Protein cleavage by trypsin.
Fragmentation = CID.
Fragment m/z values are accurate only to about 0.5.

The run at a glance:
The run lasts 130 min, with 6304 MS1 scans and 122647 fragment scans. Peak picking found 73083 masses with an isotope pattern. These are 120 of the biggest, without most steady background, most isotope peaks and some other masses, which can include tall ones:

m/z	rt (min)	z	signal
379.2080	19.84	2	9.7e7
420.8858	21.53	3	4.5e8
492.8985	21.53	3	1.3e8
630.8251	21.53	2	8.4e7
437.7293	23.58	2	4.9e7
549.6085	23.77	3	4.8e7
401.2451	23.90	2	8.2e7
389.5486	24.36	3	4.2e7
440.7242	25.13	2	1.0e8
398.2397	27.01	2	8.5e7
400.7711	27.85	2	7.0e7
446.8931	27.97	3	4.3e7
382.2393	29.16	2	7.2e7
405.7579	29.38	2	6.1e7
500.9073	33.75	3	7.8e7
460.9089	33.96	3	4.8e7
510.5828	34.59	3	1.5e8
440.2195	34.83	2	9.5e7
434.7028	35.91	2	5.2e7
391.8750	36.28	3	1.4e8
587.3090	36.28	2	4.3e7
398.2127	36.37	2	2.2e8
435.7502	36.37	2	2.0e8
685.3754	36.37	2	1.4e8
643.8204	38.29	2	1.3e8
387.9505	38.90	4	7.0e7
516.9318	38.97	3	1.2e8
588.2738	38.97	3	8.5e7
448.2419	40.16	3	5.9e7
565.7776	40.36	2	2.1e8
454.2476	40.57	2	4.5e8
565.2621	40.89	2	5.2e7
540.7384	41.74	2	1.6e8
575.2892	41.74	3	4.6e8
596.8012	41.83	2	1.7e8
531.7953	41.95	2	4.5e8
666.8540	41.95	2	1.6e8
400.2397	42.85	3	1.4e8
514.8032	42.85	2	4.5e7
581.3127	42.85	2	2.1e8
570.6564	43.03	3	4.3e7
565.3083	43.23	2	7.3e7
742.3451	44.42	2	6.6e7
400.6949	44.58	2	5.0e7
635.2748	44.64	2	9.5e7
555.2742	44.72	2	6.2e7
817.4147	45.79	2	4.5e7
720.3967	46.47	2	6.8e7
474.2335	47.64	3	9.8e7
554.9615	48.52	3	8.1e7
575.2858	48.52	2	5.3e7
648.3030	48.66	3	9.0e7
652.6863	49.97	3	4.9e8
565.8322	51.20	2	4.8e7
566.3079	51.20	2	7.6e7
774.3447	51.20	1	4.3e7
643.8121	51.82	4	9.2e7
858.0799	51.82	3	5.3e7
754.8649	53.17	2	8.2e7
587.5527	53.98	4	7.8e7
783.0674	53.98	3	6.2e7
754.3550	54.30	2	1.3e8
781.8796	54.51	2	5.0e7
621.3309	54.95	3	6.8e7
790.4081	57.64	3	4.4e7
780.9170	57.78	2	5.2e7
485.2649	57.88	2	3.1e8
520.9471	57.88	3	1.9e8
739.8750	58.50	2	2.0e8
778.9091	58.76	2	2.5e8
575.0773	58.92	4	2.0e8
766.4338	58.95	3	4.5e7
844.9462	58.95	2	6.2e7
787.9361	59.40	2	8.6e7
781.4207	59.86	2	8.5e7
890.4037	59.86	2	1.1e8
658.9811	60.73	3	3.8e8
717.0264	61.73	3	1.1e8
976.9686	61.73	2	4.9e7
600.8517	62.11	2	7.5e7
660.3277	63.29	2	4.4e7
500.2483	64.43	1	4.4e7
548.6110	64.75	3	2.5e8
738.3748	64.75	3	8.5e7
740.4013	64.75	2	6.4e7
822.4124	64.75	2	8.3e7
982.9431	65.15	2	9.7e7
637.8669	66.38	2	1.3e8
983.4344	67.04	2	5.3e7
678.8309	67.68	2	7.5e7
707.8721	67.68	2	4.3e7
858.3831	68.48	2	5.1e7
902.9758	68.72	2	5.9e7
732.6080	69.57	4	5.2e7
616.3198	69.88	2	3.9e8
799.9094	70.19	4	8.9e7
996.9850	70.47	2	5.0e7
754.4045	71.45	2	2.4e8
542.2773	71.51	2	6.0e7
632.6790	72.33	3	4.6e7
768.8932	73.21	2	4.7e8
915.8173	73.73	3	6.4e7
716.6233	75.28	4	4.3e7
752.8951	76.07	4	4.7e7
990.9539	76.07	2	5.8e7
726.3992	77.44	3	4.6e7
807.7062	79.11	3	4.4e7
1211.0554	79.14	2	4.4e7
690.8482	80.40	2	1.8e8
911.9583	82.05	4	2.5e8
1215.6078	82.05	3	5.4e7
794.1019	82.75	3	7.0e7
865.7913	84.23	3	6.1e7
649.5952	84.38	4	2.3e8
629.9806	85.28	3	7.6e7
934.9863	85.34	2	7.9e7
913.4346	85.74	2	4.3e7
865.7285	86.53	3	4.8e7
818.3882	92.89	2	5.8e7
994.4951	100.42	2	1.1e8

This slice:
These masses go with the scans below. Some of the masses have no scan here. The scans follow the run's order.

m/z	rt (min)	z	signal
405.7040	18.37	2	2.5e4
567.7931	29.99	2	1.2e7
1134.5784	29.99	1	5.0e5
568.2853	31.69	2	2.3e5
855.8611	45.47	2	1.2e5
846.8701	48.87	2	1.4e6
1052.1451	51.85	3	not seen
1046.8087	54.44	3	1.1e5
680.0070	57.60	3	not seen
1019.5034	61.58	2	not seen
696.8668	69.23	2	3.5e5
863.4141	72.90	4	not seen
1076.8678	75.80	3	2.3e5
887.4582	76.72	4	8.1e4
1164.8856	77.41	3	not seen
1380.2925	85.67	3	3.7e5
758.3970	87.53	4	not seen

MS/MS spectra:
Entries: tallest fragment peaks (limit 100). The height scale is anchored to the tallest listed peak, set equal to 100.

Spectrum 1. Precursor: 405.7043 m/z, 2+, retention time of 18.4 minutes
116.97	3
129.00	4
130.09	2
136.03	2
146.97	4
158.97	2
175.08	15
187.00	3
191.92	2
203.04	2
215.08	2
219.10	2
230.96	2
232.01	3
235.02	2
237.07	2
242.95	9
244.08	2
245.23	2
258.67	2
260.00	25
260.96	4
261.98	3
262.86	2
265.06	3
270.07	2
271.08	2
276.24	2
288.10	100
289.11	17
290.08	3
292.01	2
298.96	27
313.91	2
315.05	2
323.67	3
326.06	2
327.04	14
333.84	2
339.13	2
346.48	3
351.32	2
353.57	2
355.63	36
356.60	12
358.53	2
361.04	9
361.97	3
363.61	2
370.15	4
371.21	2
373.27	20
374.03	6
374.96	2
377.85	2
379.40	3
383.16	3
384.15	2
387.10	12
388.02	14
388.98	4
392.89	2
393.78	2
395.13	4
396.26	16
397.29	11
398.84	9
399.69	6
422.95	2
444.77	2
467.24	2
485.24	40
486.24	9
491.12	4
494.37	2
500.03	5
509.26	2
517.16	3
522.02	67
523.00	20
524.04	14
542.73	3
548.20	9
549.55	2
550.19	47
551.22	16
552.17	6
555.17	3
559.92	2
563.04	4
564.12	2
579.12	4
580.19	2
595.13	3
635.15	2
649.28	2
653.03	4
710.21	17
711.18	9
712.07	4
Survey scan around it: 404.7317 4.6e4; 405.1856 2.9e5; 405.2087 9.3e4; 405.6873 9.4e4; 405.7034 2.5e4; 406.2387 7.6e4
Candidates, best first: unidentified

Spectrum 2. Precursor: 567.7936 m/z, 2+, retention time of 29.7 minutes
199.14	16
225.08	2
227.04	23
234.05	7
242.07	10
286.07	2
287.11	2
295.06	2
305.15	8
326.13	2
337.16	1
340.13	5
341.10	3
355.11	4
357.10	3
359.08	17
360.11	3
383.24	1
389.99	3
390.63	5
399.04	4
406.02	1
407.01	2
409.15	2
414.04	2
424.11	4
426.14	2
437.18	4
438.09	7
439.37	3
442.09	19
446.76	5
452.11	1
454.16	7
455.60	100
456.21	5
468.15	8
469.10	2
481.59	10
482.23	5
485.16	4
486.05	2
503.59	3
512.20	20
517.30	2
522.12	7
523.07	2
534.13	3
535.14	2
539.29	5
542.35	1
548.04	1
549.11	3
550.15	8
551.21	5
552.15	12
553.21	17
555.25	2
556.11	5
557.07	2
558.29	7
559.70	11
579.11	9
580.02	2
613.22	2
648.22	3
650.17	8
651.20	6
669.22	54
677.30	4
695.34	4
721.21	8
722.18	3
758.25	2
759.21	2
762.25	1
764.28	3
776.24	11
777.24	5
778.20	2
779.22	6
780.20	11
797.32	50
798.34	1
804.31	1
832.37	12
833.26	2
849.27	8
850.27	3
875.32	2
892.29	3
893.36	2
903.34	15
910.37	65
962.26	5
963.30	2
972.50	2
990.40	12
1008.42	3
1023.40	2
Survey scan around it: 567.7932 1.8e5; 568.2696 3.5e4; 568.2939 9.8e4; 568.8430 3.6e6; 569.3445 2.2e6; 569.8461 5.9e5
Candidates, best first:
1) TAIQAAGYPDK, probability 90%
What each peak is: y(3) = 359.08, y(3) 13C = 360.11, b(5)-17 = 468.15, b(5)-17 13C = 469.10, y(9)^2 = 481.59, b(5) = 485.16, b(5) 13C = 486.05, y(4) = 522.12, y(4) 13C = 523.07, b(6) = 556.11, b(6) 13C = 557.07, prec-17^2 = 559.70, y(5) = 579.11, y(5) 13C = 580.02, y(6) = 650.17, y(7) = 721.21, y(7) 13C = 722.18, b(8)-18 = 758.25, b(8) = 776.24, b(8) 13C = 777.24, y(8) = 849.27, y(8) 13C = 850.27

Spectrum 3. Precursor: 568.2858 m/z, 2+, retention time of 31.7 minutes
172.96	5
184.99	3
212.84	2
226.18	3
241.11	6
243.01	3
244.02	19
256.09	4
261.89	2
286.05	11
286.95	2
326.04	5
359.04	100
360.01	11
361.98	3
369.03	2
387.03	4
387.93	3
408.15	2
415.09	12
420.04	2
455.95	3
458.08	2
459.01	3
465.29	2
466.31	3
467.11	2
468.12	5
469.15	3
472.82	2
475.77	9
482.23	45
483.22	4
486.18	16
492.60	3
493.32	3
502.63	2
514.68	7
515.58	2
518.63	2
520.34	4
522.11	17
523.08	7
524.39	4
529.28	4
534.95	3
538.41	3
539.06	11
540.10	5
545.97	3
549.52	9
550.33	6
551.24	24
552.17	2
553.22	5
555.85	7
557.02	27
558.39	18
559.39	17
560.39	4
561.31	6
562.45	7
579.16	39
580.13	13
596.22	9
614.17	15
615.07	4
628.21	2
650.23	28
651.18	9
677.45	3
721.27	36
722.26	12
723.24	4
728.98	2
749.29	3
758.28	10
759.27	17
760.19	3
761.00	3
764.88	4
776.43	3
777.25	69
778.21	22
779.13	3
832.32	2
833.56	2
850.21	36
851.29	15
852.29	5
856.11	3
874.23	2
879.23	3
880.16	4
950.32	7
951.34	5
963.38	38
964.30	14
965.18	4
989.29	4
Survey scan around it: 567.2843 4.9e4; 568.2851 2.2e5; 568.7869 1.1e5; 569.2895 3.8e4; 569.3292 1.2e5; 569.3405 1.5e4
Against scan 2, this peptide measures about 0.98 Da heavier. The peaks in common include that scan's y(3), y(4), y(5), y(6) and y(7).
Candidates, best first:
1) TAIQ[Deamidated]AAGYPDK, probability 99%
What each peak is: b(2) = 172.96, y(2)-18 = 244.02, b(3) = 286.05, y(3) = 359.04, y(3) 13C = 360.01, a(4) = 387.03, b(4) = 415.09, b(5)-18 = 468.12, y(9)^2 = 482.23, b(5) = 486.18, y(4) = 522.11, y(4) 13C = 523.08, y(5) = 579.16, y(5) 13C = 580.13, b(7)-18 = 596.22, b(7) = 614.17, b(7) 13C = 615.07, y(6) = 650.23, y(6) 13C = 651.18, y(7) = 721.27, y(7) 13C = 722.26, a(8) = 749.29, b(8)-18 = 759.27, b(8) = 777.25, b(8) 13C = 778.21, y(8)-18 = 832.32, y(8) = 850.21, y(8) 13C = 851.29, b(9) = 874.23, y(9) = 963.38, y(9) 13C = 964.30, b(10) = 989.29

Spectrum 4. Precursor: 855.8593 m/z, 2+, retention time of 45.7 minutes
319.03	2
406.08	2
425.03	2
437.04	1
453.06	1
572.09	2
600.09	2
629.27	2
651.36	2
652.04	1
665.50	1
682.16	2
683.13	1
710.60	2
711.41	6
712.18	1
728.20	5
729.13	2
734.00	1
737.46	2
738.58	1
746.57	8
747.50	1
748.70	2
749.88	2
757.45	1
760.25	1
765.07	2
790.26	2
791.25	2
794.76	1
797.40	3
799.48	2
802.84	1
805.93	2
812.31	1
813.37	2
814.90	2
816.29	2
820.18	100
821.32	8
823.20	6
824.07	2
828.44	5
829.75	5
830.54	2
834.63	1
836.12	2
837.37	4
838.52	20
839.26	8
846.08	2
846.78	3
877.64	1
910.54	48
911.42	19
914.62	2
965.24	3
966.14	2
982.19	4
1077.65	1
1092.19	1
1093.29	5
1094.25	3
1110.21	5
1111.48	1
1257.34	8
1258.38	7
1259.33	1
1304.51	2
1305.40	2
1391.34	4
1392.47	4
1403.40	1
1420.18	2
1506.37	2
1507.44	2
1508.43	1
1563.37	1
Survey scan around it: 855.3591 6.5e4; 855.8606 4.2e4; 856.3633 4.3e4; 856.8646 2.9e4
Candidates, best first:
1) FAAYFQQGDM[Oxidation]ESN[Deamidated]GK with an M+1 precursor, probability 90%
What each peak is: y(3) = 319.03, a(4) = 425.03, a(5) = 572.09, y(6) = 682.16, y(12)^2 = 710.60, b(6) = 728.20, b(6) 13C = 729.13, y(13)^2 = 746.57, b(7)-18 = 838.52, b(7)-17 = 839.26, y(9)-17 = 965.24, y(9)-17 13C = 966.14, y(9) = 982.19, y(10)-17 = 1093.29, y(10)-17 13C = 1094.25, y(10) = 1110.21, y(11) = 1257.34, y(11) 13C = 1258.38, b(12) = 1391.34, b(12) 13C = 1392.47

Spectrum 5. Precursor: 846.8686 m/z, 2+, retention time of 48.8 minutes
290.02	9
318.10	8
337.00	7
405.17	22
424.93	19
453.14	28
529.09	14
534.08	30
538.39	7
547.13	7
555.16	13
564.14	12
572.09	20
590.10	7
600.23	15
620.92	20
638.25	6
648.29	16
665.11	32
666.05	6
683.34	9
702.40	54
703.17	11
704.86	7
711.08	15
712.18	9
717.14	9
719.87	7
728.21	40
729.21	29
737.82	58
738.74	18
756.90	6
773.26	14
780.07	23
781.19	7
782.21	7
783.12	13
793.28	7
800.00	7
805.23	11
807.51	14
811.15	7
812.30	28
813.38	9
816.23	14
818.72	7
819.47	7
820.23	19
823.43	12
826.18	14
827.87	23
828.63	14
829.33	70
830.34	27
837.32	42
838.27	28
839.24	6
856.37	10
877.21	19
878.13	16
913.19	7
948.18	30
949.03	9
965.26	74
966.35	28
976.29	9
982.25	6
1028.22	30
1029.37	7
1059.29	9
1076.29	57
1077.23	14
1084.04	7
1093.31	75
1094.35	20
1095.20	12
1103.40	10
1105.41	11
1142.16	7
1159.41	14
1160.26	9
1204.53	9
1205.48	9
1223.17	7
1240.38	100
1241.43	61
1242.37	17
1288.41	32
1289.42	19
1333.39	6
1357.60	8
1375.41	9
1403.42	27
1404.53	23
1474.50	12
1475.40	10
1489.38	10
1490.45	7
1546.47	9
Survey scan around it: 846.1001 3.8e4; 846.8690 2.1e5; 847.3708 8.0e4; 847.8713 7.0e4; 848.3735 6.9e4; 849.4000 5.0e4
Candidates, best first:
1) FAAYFQQGDMESNGK, probability 99%
What each peak is: b(3) = 290.02, y(3) = 318.10, y(4) = 405.17, b(4) = 453.14, y(5) = 534.08, y(10)^2 = 547.13, a(5) = 572.09, b(5) = 600.23, y(11)^2 = 620.92, y(6) = 665.11, y(6) 13C = 666.05, y(12)^2 = 702.40, b(6)-17 = 711.08, b(6)-17 13C = 712.18, b(6) = 728.21, y(13)^2 = 737.82, y(14)^2 = 773.26, y(7) = 780.07, y(7) 13C = 781.19, y(8) = 837.32, b(7) = 856.37, b(8) = 913.19, y(9) = 965.26, y(9) 13C = 966.35, b(9) = 1028.22, b(9) 13C = 1029.37, y(10)-17 = 1076.29, y(10)-17 13C = 1077.23, y(10) = 1093.31, y(10) 13C = 1094.35, b(10) = 1159.41, b(10) 13C = 1160.26, y(11) = 1240.38, y(11) 13C = 1241.43, b(11) = 1288.41, b(11) 13C = 1289.42, b(12) = 1375.41, y(12) = 1403.42, y(12) 13C = 1404.53, y(13) = 1474.50, y(13) 13C = 1475.40, b(13) = 1489.38, b(13) 13C = 1490.45, b(14) = 1546.47

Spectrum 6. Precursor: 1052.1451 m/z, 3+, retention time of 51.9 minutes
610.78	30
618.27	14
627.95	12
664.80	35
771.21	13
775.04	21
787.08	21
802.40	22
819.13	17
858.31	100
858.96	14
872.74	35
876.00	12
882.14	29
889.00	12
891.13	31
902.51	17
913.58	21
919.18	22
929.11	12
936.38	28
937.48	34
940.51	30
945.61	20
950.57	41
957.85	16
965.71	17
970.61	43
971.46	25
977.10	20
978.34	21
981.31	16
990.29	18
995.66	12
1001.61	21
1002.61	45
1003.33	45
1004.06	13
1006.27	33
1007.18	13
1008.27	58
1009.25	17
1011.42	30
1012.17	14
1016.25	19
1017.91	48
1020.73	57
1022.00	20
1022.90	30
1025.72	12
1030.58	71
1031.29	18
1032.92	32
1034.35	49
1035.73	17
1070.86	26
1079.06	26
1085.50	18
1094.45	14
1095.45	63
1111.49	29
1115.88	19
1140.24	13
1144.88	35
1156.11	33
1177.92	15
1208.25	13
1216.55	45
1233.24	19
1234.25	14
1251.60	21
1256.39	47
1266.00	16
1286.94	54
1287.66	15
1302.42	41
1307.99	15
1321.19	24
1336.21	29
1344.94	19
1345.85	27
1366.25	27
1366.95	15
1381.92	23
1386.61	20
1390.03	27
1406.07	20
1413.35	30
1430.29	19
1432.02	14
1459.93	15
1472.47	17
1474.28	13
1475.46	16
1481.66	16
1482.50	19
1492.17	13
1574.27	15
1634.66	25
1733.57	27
Candidates, best first:
1) M[Oxidation]EQFTAQNEEEKTGGMAGGGPDALQTDGLR, probability 99%
What each peak is: y(17)^2 = 787.08, y(7) = 802.40, b(18)^2 = 978.34, y(29)^3 = 1003.33, y(21)^2 = 1030.58, b(20)^2 = 1035.73, y(10) = 1085.50, b(9) = 1095.45, y(24)^2 = 1216.55, y(25)^2 = 1251.60, y(13) = 1256.39, y(26)^2 = 1302.42, b(12) = 1481.66

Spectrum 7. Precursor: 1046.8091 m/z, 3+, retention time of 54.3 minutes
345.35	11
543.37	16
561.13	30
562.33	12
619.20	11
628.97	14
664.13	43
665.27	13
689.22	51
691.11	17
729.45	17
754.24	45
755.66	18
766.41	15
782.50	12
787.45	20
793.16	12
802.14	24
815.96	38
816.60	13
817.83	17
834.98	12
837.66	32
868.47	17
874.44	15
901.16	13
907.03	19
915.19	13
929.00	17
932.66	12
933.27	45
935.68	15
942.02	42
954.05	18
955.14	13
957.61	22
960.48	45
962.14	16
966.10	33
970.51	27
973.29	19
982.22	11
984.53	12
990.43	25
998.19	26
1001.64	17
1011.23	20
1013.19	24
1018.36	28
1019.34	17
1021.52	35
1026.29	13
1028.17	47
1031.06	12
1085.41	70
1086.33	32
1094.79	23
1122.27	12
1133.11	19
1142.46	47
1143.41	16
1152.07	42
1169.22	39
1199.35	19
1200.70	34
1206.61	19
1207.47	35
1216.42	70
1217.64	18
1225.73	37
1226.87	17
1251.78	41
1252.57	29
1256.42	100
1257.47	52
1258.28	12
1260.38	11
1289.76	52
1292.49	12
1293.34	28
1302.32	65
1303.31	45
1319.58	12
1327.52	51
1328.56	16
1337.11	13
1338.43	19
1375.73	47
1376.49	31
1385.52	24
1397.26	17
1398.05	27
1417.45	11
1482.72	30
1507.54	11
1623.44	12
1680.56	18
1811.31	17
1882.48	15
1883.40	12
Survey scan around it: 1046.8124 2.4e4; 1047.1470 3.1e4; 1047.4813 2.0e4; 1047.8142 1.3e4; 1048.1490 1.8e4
Compared with scan 6, this peptide measures about 16.01 Da lighter. Recurring here: scan 6's y(10), y(13), y(25)^2 and y(26)^2. Shifted by that mass, divided by the ion's charge: scan 6's b(18)^2 to 970.51.
Candidates, best first:
1) MEQFTAQNEEEKTGGMAGGGPDALQTDGLR, probability 99%
What each peak is: y(10)^2 = 543.37, y(5) = 561.13, y(5) 13C = 562.33, b(5)-18 = 619.20, y(14)^2 = 664.13, y(6) = 689.22, b(6)-17 = 691.11, y(18)^2 = 837.66, y(26)^3 = 868.47, b(17)^2 = 942.02, y(20)^2 = 966.10, b(18)^2 = 970.51, b(20)-18^2 = 1018.36, y(10) = 1085.41, y(10) 13C = 1086.33, y(22)^2 = 1094.79, y(11) = 1142.46, y(11) 13C = 1143.41, y(23)^2 = 1152.07, b(23)^2 = 1169.22, y(12) = 1199.35, y(24)^2 or b(24)-18^2 = 1216.42, b(24)^2 = 1225.73, y(25)^2 = 1251.78, y(13) = 1256.42, y(13) 13C = 1257.47, b(25)^2 = 1289.76, y(26)^2 = 1302.32, y(14) = 1327.52, y(14) 13C = 1328.56, y(27)^2 = 1375.73, b(27)^2 = 1398.05, b(29)^2 = 1482.72, b(14) = 1623.44, b(15) = 1680.56

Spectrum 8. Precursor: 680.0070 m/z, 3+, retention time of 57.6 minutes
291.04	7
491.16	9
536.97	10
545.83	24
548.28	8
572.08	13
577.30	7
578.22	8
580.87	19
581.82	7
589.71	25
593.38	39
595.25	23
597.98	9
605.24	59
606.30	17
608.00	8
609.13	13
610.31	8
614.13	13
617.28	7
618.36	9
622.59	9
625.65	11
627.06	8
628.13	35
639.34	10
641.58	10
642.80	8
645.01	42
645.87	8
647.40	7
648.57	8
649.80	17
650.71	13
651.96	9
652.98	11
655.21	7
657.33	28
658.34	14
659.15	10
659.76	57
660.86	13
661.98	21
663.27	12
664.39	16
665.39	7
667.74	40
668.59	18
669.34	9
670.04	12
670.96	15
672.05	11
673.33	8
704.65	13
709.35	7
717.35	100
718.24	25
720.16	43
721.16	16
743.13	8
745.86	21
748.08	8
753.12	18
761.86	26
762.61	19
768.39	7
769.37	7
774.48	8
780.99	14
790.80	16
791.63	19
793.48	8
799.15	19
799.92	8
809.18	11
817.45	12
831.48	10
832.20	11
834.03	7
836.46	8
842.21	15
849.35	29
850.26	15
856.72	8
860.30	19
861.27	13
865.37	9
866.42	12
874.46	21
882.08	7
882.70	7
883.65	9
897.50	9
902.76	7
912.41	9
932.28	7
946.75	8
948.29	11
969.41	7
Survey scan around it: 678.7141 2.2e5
Candidates, best first:
1) Q[Deamidated]KGADFLVTEVEN[Deamidated]GGSLGSK, probability 95%
What each peak is: y(3) = 291.04, y(5) = 491.16, b(10)^2 = 545.83, y(6) = 548.28, y(12)^2 = 589.71, b(11)^2 = 595.25, y(7) = 605.24, y(7) 13C = 606.30, y(13)^2 = 639.34, b(12)^2 = 659.76, b(13)^2 = 717.35, y(8) = 720.16, y(8) 13C = 721.16, b(14)^2 = 745.86, b(15)^2 = 774.48, y(9) = 849.35, y(9) 13C = 850.26, b(8) = 860.30, b(8) 13C = 861.27, b(17)^2 = 874.46, y(10) = 948.29

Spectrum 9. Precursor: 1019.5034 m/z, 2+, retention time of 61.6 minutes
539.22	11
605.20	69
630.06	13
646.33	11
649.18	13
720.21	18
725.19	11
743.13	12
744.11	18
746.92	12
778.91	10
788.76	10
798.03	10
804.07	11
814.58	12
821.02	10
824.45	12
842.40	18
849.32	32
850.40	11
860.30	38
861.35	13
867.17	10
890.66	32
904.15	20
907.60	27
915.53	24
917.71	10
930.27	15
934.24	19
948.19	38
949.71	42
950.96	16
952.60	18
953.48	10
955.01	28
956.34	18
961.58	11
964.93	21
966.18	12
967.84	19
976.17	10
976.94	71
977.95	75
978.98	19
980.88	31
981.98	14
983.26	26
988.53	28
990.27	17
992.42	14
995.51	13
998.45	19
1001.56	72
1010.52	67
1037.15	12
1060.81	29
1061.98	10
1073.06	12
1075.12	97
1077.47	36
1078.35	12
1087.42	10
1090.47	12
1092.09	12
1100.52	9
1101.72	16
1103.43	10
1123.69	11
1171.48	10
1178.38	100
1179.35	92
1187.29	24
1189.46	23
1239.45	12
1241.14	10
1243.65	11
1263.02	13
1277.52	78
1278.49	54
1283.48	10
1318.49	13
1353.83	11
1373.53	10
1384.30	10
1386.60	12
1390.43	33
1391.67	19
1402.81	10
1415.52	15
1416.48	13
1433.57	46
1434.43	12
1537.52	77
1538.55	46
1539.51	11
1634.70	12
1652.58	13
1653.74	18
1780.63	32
Same neutral mass as scan 8, at another charge, but 4 min later. The peaks in common include scan 8's b(8), y(7), y(8), y(9) and y(10).
Candidates, best first:
1) Q[Deamidated]KGADFLVTEVEN[Deamidated]GGSLGSK, probability 98%
What each peak is: y(11)^2 = 539.22, y(7) = 605.20, b(6)-18 = 630.06, y(8) = 720.21, b(7)-18 = 743.13, b(7)-17 = 744.11, b(8)-18 = 842.40, y(9) = 849.32, y(9) 13C = 850.40, b(8) = 860.30, b(8) 13C = 861.35, y(18)^2 = 890.66, y(10)-18 = 930.27, y(10) = 948.19, y(19)^2 = 955.01, prec-18^2 = 1010.52, y(11) = 1077.47, y(11) 13C = 1078.35, b(10) = 1090.47, b(11)-18 = 1171.48, y(12) = 1178.38, y(12) 13C = 1179.35, b(11) = 1189.46, y(13) = 1277.52, y(13) 13C = 1278.49, b(12) = 1318.49, y(14)-17 = 1373.53, y(14) = 1390.43, b(13)-18 = 1415.52, b(13) = 1433.57, b(13) 13C = 1434.43, y(15) = 1537.52, y(15) 13C = 1538.55, b(16) or y(16)-18 = 1634.70, y(16) = 1652.58, y(18) = 1780.63

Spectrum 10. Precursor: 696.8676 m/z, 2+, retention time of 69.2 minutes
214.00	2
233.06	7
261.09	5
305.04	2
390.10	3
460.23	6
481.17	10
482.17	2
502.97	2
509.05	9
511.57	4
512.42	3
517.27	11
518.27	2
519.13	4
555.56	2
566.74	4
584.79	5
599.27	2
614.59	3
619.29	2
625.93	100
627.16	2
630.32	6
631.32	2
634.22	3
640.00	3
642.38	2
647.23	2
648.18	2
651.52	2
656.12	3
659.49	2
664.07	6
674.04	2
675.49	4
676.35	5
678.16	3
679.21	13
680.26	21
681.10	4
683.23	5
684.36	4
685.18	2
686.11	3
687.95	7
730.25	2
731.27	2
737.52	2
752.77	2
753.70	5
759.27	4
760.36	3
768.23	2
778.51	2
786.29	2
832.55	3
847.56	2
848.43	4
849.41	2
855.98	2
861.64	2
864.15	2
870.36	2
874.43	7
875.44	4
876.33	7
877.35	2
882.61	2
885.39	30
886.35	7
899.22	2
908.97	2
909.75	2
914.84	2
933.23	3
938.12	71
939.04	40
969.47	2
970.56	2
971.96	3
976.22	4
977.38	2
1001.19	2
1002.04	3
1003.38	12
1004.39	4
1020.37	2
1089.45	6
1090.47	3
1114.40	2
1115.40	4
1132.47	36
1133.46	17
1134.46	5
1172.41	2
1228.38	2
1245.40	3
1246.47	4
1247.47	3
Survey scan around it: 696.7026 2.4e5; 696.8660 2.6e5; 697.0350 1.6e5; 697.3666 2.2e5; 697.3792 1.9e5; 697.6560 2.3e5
Candidates, best first:
1) FIEEDELGSILK, probability 99%
What each peak is: a(2) = 233.06, b(2) = 261.09, b(3) = 390.10, y(4) = 460.23, y(5) = 517.27, y(5) 13C = 518.27, b(4) = 519.13, y(10)^2 = 566.74, y(6) = 630.32, y(6) 13C = 631.32, b(5) = 634.22, y(8) = 874.43, y(8) 13C = 875.44, b(7) = 876.33, b(7) 13C = 877.35, y(9) = 1003.38, y(9) 13C = 1004.39, b(9) = 1020.37, y(10) = 1132.47, b(11) = 1246.47, b(11) 13C = 1247.47

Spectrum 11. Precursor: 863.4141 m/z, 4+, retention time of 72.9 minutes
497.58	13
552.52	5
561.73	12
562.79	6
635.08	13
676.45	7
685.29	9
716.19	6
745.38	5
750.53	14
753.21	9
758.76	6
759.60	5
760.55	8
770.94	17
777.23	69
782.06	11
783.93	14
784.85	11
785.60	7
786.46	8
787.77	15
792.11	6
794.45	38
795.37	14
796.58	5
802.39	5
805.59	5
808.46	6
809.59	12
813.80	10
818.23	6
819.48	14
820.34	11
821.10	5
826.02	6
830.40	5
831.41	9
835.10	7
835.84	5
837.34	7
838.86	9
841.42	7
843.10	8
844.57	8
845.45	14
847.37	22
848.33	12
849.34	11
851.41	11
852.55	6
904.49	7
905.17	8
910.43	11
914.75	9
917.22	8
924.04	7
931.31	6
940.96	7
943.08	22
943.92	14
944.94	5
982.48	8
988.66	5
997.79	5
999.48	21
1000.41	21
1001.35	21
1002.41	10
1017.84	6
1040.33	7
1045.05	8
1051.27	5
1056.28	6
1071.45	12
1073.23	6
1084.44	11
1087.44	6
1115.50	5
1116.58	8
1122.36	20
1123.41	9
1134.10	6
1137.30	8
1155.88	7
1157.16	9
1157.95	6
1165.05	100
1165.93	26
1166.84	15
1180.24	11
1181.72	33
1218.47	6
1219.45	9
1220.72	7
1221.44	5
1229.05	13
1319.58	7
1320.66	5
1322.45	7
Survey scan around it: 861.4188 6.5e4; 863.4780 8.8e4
Candidates, best first:
1) FRCPETLFQPSFIGMESAGIHETTYNSIM[Oxidation]K, probability 75%
2) FRCPETLFQPSFIGM[Oxidation]ESAGIHETTYNSIMK, probability 15%
What each peak is (first sequence): b(8)^2 = 497.58, b(9)^2 = 561.73, b(6)-18 = 716.19, y(6)-18 = 753.21, y(21)^3 = 777.23, b(13)^2 or b(21)^3 = 783.93, b(7) = 847.37, b(7) 13C = 848.33, y(16)^2 = 914.75, y(17)^2 = 943.08, y(18)^2 = 999.48, y(9)-18 = 1084.44, y(20)^2 = 1116.58, b(9) = 1122.36, b(9) 13C = 1123.41, y(21)^2 = 1165.05, b(10) = 1219.45, y(10)-18 = 1221.44, y(22)^2 = 1229.05

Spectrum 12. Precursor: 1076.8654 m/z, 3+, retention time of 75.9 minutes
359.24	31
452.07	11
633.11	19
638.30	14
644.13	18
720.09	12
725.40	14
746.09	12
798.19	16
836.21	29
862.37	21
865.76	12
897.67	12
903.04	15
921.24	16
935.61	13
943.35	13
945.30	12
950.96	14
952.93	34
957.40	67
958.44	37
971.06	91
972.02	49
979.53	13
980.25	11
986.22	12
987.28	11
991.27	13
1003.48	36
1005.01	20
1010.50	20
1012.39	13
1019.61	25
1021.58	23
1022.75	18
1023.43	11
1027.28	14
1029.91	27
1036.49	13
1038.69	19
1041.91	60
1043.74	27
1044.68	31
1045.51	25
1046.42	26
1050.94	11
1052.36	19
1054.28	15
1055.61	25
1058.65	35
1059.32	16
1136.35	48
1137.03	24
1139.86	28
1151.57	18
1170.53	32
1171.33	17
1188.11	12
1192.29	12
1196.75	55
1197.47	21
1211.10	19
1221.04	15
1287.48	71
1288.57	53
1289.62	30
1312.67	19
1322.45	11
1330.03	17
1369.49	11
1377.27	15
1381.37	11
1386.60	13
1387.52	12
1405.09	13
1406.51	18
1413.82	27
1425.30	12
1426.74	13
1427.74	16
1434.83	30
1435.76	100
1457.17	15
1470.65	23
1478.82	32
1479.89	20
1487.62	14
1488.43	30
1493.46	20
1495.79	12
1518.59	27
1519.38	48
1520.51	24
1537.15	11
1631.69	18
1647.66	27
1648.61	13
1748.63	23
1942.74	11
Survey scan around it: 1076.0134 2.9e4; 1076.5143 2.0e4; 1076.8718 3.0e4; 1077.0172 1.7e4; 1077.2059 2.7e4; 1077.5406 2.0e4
Candidates, best first:
1) MQHLNPDPQLIPDQITTDVNPEC[Carbamidomethyl]LVSPR with an M+1 precursor, probability 80%
What each peak is: y(3) = 359.24, b(7) = 836.21, y(8) = 957.40, y(8) 13C = 958.44, y(17)^2 = 971.06, b(18)^2 = 1029.91, b(20)^2 = 1136.35, y(10) = 1170.53, y(21)^2 = 1196.75, b(11) = 1287.48, b(11) 13C = 1288.57, y(12)-17 = 1369.49, y(12) = 1386.60, y(12) 13C = 1387.52, b(25)^2 = 1434.83, b(26)^2 = 1478.82, y(13) = 1487.62, b(17) = 1942.74

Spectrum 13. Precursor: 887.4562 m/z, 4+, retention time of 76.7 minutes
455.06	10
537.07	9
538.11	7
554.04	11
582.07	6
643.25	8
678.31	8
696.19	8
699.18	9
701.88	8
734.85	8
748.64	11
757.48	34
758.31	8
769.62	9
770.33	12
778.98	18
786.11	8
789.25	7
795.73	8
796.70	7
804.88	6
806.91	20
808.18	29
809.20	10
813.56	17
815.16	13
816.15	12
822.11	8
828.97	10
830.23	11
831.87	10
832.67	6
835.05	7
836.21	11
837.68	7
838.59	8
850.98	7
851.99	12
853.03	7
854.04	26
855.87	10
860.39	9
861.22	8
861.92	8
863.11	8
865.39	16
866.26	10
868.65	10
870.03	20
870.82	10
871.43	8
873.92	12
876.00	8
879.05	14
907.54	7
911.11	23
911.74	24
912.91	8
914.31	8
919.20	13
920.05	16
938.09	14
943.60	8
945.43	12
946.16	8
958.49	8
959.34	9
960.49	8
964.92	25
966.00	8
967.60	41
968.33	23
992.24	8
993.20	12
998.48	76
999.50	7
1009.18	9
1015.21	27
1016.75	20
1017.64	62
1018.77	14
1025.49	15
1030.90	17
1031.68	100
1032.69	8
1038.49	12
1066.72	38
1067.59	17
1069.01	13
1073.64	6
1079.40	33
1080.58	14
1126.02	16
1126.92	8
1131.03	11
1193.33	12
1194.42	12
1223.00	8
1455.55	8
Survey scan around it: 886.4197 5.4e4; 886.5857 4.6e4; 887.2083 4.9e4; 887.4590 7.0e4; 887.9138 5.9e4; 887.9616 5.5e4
Candidates, best first:
1) AVGNIVTGTDEQTQVVLNC[Carbamidomethyl]DALSHFPALLTHPK with an M+1 precursor, probability 85%
What each peak is: b(15)^2 = 757.48, b(16)^2 = 806.91, b(9) = 813.56, y(16)^2 = 911.11, y(17)^2 = 967.60, y(27)^3 = 998.48, y(28)^3 = 1031.68, y(19)^2 = 1066.72

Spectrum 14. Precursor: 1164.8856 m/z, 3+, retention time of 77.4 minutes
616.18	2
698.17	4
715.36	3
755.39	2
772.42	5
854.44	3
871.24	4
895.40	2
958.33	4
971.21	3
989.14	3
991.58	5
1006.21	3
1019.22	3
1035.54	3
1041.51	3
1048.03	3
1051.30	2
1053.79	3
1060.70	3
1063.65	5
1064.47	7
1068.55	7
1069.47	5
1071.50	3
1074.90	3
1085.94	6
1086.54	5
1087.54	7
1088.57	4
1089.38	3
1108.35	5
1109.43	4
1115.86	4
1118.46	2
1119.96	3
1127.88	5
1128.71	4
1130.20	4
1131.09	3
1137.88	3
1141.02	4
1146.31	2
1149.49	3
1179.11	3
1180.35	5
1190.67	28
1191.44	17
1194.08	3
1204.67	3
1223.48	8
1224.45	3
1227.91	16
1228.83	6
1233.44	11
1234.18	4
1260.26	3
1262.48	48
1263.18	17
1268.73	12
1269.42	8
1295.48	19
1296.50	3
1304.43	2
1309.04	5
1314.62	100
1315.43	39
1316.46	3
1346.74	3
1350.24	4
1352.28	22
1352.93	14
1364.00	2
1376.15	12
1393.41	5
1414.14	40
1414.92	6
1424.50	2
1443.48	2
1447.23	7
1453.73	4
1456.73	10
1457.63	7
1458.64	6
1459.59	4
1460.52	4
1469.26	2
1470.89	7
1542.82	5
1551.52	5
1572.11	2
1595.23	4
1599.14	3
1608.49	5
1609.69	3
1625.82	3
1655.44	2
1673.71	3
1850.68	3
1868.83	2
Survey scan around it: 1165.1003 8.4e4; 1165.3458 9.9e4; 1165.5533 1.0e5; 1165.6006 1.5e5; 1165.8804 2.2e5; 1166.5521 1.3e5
Candidates, best first:
1) FRC[Carbamidomethyl]PETLFQ[Deamidated]PSFIGMESAGIHETTYNSIMK, probability 70%
2) FRC[Carbamidomethyl]PETLFQPSFIGMESAGIHETTYNSIMK with an M+1 precursor, probability 25%
What each peak is (first sequence): y(6) = 755.39, y(18)^2 = 991.58, y(9) = 1086.54, y(10) = 1223.48, y(10) 13C = 1224.45, b(22)^2 = 1268.73, y(23)^2 = 1295.48, y(28)^2 = 1595.23, y(17) = 1868.83

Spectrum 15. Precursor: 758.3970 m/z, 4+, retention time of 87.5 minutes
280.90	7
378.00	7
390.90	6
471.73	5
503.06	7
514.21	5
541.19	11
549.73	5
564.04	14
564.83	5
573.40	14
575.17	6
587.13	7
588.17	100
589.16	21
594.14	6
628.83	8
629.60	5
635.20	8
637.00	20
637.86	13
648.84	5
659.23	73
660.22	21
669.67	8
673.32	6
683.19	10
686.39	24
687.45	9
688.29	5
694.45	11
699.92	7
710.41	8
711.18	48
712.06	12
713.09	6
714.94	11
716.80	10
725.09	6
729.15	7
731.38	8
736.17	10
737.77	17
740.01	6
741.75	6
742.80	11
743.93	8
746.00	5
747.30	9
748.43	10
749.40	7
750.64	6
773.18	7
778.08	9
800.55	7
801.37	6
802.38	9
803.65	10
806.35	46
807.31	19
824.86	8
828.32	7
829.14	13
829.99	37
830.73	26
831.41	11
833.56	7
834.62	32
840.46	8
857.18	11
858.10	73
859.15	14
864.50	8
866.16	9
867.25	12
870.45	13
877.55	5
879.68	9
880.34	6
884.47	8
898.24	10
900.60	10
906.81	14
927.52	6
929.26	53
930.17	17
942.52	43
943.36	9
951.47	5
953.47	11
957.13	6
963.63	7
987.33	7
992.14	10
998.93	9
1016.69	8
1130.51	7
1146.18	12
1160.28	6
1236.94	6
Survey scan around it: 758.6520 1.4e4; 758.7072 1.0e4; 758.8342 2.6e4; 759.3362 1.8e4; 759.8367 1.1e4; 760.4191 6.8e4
Candidates, best first:
1) ELASQPDVDGFLVGGASLKPEFVDIIN[Deamidated]AK, probability 35%
2) ELASQ[Deamidated]PDVDGFLVGGASLKPEFVDIINAK, probability 25%
What each peak is (first sequence): y(12)^2 = 694.45, b(14)^2 = 714.94, y(15)^2 or y(23)^3 = 802.38, y(16)^2 = 830.73, b(8) = 840.46, y(26)^3 = 906.81

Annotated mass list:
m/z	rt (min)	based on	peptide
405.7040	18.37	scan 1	unassigned
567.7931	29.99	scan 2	TAIQAAGYPDK
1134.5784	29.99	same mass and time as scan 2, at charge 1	TAIQAAGYPDK
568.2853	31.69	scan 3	TAIQ[Deamidated]AAGYPDK
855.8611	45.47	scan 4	FAAYFQQGDM[Oxidation]ESN[Deamidated]GK with an M+1 precursor
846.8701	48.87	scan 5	FAAYFQQGDMESNGK
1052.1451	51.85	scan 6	M[Oxidation]EQFTAQNEEEKTGGMAGGGPDALQTDGLR
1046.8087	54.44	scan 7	MEQFTAQNEEEKTGGMAGGGPDALQTDGLR
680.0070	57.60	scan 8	Q[Deamidated]KGADFLVTEVEN[Deamidated]GGSLGSK
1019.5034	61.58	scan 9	Q[Deamidated]KGADFLVTEVEN[Deamidated]GGSLGSK
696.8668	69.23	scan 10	FIEEDELGSILK
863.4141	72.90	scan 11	FRCPETLFQPSFIGMESAGIHETTYNSIM[Oxidation]K (site uncertain)
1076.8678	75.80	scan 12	MQHLNPDPQLIPDQITTDVNPEC[Carbamidomethyl]LVSPR with an M+1 precursor (uncertain)
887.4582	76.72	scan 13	AVGNIVTGTDEQTQVVLNC[Carbamidomethyl]DALSHFPALLTHPK with an M+1 precursor
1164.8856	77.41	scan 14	FRC[Carbamidomethyl]PETLFQ[Deamidated]PSFIGMESAGIHETTYNSIMK (uncertain)
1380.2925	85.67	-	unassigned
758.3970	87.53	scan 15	ELASQPDVDGFLVGGASLKPEFVDIIN[Deamidated]AK (only a guess)